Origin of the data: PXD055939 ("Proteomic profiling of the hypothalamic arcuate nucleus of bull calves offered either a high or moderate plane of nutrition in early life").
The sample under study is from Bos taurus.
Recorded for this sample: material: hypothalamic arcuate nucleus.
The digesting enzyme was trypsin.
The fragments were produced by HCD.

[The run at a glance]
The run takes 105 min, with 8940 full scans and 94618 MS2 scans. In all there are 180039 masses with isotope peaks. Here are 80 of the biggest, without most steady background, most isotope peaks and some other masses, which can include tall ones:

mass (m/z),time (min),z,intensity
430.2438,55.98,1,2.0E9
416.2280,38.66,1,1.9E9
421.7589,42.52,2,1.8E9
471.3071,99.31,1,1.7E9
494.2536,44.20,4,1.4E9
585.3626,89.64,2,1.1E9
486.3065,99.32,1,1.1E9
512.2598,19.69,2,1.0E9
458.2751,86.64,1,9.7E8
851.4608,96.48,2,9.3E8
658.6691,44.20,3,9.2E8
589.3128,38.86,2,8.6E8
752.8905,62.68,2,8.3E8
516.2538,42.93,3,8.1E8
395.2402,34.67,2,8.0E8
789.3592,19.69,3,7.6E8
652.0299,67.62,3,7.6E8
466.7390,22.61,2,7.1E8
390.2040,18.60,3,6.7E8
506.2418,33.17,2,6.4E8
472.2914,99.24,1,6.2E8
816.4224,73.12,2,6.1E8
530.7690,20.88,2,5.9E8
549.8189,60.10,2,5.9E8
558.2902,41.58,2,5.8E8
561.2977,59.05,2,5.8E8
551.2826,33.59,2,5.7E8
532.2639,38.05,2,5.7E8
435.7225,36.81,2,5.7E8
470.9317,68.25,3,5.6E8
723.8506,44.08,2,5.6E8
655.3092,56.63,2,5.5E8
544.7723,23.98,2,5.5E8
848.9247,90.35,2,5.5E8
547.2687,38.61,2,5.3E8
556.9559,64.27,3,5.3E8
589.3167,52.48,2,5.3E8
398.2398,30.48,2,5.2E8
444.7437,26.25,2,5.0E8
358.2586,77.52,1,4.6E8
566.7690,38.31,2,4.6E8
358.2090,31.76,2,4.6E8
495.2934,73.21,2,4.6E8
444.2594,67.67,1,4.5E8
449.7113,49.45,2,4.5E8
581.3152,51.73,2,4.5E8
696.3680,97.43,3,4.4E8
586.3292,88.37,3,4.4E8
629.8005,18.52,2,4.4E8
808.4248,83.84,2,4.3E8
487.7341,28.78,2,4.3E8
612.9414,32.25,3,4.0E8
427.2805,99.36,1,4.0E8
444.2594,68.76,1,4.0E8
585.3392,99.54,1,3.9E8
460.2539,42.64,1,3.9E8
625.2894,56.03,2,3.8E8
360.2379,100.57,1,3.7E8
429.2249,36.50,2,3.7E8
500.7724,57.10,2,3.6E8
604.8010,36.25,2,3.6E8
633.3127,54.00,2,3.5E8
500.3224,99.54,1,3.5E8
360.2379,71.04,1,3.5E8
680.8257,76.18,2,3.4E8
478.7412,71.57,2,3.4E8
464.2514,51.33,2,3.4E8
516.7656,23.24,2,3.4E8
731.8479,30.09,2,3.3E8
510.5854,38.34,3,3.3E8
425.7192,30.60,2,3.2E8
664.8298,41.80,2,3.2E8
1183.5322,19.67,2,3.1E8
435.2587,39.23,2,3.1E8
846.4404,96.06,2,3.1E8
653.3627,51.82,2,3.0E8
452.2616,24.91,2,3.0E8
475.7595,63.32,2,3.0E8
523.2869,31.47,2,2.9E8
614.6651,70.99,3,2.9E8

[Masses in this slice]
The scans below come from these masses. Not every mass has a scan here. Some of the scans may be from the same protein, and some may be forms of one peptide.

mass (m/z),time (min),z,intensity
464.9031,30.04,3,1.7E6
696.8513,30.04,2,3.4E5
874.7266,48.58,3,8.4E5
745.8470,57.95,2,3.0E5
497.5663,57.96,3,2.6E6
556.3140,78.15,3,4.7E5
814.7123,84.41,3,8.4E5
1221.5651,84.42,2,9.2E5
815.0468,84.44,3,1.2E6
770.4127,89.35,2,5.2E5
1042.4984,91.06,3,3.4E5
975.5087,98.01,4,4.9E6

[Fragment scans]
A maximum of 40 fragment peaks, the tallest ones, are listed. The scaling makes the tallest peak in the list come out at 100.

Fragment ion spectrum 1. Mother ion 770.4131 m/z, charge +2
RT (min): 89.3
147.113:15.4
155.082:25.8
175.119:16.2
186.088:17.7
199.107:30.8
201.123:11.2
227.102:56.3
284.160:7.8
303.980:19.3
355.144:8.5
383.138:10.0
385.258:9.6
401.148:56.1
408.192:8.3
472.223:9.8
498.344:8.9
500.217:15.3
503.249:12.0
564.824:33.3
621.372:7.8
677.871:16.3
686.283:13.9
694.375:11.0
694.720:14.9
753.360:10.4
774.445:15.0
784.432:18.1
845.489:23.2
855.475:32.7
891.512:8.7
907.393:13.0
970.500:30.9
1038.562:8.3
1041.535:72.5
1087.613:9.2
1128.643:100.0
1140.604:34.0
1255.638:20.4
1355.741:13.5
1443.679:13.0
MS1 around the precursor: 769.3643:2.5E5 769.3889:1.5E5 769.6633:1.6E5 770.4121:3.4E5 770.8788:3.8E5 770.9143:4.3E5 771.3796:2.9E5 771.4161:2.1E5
Suggested sequence: ANPEPSVAFELPLR
Confidence: 0.99
Next best: none
Source protein: Myelin associated glycoprotein (MAG, A0AAA9TU91)
Interpreted peaks:
175.119: y1
186.088: b2
284.160: int(PSV)
385.258: y3
498.344: y4
564.824: y10++
677.871: y12++
774.445: y6
845.489: y7
1128.643: y10

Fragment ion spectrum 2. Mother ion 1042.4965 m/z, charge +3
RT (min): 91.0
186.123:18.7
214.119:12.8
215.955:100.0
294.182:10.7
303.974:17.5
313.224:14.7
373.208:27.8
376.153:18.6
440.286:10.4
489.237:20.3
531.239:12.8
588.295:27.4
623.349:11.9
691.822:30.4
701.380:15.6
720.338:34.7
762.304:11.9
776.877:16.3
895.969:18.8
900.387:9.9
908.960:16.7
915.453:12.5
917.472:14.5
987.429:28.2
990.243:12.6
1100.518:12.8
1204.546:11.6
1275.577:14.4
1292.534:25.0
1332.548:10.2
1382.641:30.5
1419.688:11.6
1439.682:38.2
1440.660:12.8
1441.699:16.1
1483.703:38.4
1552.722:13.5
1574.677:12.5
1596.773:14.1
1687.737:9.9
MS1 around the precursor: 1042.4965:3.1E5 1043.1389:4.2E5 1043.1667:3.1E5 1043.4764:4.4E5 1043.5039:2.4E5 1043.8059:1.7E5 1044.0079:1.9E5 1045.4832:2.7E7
Suggested sequence: NVTESPSFSGGDNPPVVFSSDFR[Deamidated]ISGAPEK
Confidence: 0.40
Next best: other (confidence 0.60)
Source protein: Myelin associated glycoprotein (MAG, A0AAA9TU91), if the peptide is right
Interpreted peaks:
186.123: a2
214.119: b2
294.182: int(PPV)
373.208: y3
531.239: b5
588.295: y6
701.380: y7
908.960: y17-NH3++
917.472: y17++
1204.546: b23-NH3++
1292.534: b13
1441.699: y13

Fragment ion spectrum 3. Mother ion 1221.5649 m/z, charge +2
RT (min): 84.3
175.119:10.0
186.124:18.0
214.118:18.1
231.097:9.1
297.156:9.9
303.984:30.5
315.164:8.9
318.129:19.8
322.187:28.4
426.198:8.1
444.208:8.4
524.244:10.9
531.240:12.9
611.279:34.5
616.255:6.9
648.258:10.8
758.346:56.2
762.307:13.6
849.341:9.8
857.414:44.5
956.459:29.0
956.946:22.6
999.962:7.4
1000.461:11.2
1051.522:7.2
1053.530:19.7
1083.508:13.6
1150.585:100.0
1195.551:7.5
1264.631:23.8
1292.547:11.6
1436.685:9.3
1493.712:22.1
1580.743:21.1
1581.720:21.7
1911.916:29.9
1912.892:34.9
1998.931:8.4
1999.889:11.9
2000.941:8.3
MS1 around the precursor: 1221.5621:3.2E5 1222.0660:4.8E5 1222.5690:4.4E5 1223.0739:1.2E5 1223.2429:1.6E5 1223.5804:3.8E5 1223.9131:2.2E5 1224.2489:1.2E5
Suggested sequence: NVTESPSFSGGDNPPVVFSSDFR
Confidence: 0.99
Next best: none
Source protein: Myelin associated glycoprotein (MAG, A0AAA9TU91)
Interpreted peaks:
175.119: y1
186.124: a2
214.118: b2
231.097: int(TE)
297.156: b3-H2O
315.164: b3
318.129: int(TES)
322.187: y2
426.198: b4-H2O
444.208: b4
524.244: y4
531.240: b5
611.279: y5
758.346: y6
857.414: y7
956.459: y18++
999.962: y19++
1000.461: y19++ 13C
1053.530: y9
1150.585: y10
1264.631: y11
1292.547: b13
1436.685: y13
1493.712: y14
1580.743: y15
1911.916: y18
1998.931: y19

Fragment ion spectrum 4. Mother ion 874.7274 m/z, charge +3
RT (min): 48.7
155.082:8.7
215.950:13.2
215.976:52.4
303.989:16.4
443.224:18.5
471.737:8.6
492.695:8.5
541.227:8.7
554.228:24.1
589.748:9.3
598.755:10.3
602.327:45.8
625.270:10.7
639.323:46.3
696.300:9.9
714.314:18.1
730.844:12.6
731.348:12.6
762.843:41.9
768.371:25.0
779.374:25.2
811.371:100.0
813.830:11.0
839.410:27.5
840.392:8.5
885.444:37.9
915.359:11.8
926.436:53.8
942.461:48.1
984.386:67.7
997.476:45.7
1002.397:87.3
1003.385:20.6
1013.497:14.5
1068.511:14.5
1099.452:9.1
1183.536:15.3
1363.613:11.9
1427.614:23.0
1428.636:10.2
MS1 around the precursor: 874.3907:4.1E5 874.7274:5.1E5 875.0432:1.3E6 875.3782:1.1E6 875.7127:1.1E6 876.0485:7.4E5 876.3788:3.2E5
Suggested sequence: SSETN[Deamidated]GYLDSAQEGPAAGPGEPGTTAR picked at isotope +1
Confidence: 0.55
Next best: other (confidence 0.45)
Source protein: Neutral amino acid transporter A (SLC1A4, A2VDL4), if the peptide is right
Interpreted peaks:
443.224: y9++
471.737: y10++
602.327: y6
885.444: y9
942.461: y10
1013.497: y11

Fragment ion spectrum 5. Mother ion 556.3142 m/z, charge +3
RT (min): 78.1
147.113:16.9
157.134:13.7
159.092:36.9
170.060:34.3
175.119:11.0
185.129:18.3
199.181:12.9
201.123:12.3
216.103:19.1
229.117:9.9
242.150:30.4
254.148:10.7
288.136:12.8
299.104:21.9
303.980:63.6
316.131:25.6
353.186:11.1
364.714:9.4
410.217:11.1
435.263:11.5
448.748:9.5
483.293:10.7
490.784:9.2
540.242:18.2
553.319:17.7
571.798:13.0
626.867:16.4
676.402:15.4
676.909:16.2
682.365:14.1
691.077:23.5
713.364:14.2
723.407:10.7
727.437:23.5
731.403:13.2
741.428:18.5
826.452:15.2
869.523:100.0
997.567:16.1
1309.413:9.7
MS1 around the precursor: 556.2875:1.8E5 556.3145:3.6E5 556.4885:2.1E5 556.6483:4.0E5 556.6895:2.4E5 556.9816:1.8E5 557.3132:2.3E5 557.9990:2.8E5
Suggested sequence: WEVAALQPQLRIDK
Confidence: 0.90
Next best: none
Source protein: Cytochrome b-c1 complex subunit 2, mitochondrial (UQCRC2, P23004)
Interpreted peaks:
147.113: y1
159.092: immonium W
242.150: int(VAA)
288.136: a2
316.131: b2
435.263: y7++
490.784: y8-NH3++
626.867: y11++
676.402: y12++
676.909: y12++ 13C
869.523: y7
997.567: y8

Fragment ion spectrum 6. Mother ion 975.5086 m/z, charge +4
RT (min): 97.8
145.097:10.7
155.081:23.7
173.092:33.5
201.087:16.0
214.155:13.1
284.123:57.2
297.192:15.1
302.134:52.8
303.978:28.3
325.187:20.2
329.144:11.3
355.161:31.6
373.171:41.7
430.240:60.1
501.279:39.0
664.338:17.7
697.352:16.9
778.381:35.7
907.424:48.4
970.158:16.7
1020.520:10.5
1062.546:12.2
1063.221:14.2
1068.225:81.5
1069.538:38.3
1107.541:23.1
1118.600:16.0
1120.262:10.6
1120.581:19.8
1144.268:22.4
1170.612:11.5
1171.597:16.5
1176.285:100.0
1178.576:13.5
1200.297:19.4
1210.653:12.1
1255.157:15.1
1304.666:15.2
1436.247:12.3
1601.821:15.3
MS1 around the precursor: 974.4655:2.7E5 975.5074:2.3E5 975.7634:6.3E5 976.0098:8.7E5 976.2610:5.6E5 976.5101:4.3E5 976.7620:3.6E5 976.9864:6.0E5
Suggested sequence: ATEAPAGVPPHPQDLEFTRLPNGLVIASLENYAPASR
Confidence: 0.90
Next best: none
Source protein: Cytochrome b-c1 complex subunit 2, mitochondrial (UQCRC2, P23004)
Interpreted peaks:
145.097: a2
155.081: b2-H2O
173.092: b2
201.087: int(EA)
284.123: b3-H2O
302.134: b3
325.187: int(LPN)
355.161: b4-H2O
373.171: b4
430.240: y4
501.279: y5
664.338: y6
697.352: b8
778.381: y7
907.424: y8
1020.520: y9
1068.225: y29+++
1107.541: y10
1120.262: y31+++
1176.285: y33+++
1178.576: y11
1255.157: b24++
1304.666: b25++
1436.247: y26++
1601.821: y29++

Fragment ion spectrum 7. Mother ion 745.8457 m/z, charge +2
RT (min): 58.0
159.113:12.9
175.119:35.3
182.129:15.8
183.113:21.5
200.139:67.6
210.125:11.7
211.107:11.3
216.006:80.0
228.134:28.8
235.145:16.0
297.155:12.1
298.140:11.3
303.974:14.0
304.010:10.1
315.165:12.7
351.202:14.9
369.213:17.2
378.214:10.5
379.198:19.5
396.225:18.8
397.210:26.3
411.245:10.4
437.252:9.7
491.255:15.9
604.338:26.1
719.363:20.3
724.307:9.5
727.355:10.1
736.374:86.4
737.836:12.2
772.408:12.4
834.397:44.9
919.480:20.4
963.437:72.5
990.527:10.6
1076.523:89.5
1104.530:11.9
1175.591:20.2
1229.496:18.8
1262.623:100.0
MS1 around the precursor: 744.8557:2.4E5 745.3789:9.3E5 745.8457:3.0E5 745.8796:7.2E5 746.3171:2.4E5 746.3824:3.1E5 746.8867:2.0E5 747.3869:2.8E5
Suggested sequence: C[Carbamidomethyl]PENAFFVDHVR
Confidence: 0.90
Next best: none
Source protein: Unconventional myosin-Ic (MYO1C, Q27966)
Interpreted peaks:
175.119: y1
411.245: y3
772.408: y6
919.480: y7
990.527: y8
Further peaks fit a co-eluting peptide: QVSVLEDDLSQTR, 2+, precursor 745.38. Ions: b2 228.134, b3 315.165, y4 491.255, y5 604.338, y7 834.397, y8 963.437, y9 1076.523, y10 1175.591, y11 1262.623

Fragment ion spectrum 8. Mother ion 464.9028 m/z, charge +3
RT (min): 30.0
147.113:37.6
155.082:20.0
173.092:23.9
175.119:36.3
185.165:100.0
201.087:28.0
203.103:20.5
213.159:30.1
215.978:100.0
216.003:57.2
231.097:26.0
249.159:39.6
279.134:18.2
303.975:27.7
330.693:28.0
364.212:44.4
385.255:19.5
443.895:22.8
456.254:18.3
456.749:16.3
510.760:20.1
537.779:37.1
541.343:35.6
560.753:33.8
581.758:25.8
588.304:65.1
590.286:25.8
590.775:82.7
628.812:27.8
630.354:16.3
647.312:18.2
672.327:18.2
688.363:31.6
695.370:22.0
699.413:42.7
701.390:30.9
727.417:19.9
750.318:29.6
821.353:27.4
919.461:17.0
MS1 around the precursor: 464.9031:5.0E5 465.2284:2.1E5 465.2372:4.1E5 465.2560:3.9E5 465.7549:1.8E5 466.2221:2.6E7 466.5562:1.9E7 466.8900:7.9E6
Suggested sequence: VIC[Carbamidomethyl]TSHNLYGTK
Confidence: 0.99
Next best: none
Source protein: Myelin associated glycoprotein (MAG, A0AAA9TU91)
Interpreted peaks:
147.113: y1
185.165: a2
213.159: b2
510.760: y9++
590.775: y10++
647.312: y11++
695.370: y6
919.461: y8

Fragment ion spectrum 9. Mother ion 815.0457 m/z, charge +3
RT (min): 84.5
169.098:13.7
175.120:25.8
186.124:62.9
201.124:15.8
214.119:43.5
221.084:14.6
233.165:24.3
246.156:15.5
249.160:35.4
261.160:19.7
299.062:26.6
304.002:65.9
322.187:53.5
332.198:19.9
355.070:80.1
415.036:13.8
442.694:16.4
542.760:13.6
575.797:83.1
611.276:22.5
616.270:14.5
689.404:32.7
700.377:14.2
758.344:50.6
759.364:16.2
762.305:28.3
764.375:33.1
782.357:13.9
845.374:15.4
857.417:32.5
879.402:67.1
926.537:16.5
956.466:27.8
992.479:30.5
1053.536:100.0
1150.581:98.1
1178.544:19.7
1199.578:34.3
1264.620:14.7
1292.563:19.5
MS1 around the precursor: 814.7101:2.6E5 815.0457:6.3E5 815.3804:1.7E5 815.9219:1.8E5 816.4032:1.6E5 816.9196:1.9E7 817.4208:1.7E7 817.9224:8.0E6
Suggested sequence: NVTESPSFSGGDNPPVVFSSDFR picked at isotope +1
Confidence: 0.90
Next best: none
Source protein: Myelin associated glycoprotein (MAG, A0AAA9TU91)
Interpreted peaks:
175.120: y1
186.124: a2
201.124: int(VT)
214.119: b2
322.187: y2
575.797: y10++
611.276: y5
758.344: y6
782.357: y15-NH3++
845.374: b8-NH3
857.417: y7
956.466: y8
1053.536: y9
1150.581: y10
1264.620: y11
1292.563: b13

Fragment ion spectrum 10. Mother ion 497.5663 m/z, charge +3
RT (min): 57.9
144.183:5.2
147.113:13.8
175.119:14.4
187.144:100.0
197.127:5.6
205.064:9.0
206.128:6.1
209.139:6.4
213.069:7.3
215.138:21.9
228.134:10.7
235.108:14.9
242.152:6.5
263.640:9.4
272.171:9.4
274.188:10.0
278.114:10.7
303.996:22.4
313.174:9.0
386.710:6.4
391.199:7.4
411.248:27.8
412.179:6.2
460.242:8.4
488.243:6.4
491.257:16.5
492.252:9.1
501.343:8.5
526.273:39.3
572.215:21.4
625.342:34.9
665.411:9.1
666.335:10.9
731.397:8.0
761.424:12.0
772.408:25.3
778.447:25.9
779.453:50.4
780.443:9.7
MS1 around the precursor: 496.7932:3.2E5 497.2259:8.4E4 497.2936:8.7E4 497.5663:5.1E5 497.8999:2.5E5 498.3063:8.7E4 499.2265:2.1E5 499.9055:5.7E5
The same neutral mass as scan 7, in a different charge state and at about the same time. Recurring here: scan 7's y1, y3 and y6.
Suggested sequence: C[Carbamidomethyl]PENAFFVDHVR
Confidence: 0.99
Next best: none
Source protein: Unconventional myosin-Ic (MYO1C, Q27966)
Interpreted peaks:
175.119: y1
206.128: y3++
263.640: y4++
274.188: y2
313.174: y5++
386.710: y6++
411.248: y3
460.242: y7++
526.273: y4
572.215: b5
625.342: y5
772.408: y6

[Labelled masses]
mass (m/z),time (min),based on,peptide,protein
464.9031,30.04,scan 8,VIC[Carbamidomethyl]TSHNLYGTK,MAG
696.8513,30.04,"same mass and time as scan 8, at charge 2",VIC[Carbamidomethyl]TSHNLYGTK,MAG
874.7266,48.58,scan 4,SSETN[Deamidated]GYLDSAQEGPAAGPGEPGTTAR picked at isotope +1 (uncertain),"SLC1A4, if the peptide is right"
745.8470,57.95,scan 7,C[Carbamidomethyl]PENAFFVDHVR,MYO1C
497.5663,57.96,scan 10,C[Carbamidomethyl]PENAFFVDHVR,MYO1C
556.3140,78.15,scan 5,WEVAALQPQLRIDK,UQCRC2
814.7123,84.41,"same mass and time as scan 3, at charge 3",NVTESPSFSGGDNPPVVFSSDFR,MAG
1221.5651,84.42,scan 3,NVTESPSFSGGDNPPVVFSSDFR,MAG
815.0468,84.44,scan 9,NVTESPSFSGGDNPPVVFSSDFR picked at isotope +1,MAG
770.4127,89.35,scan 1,ANPEPSVAFELPLR,MAG
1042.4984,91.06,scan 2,NVTESPSFSGGDNPPVVFSSDFR[Deamidated]ISGAPEK (only a guess),"MAG, if the peptide is right"
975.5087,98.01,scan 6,ATEAPAGVPPHPQDLEFTRLPNGLVIASLENYAPASR,UQCRC2

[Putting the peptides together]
- Scans 1, 3, 8 and 9: 3 peptides of Myelin associated glycoprotein (MAG, A0AAA9TU91). These scans cover residues 436-449, 486-497 and 541-563 of its 626 residues. Scan 2 may belong here too.
- Scans 5 and 6: 2 peptides of Cytochrome b-c1 complex subunit 2, mitochondrial (UQCRC2, P23004). These scans cover residues 24-60 and 149-162 of its 453 residues.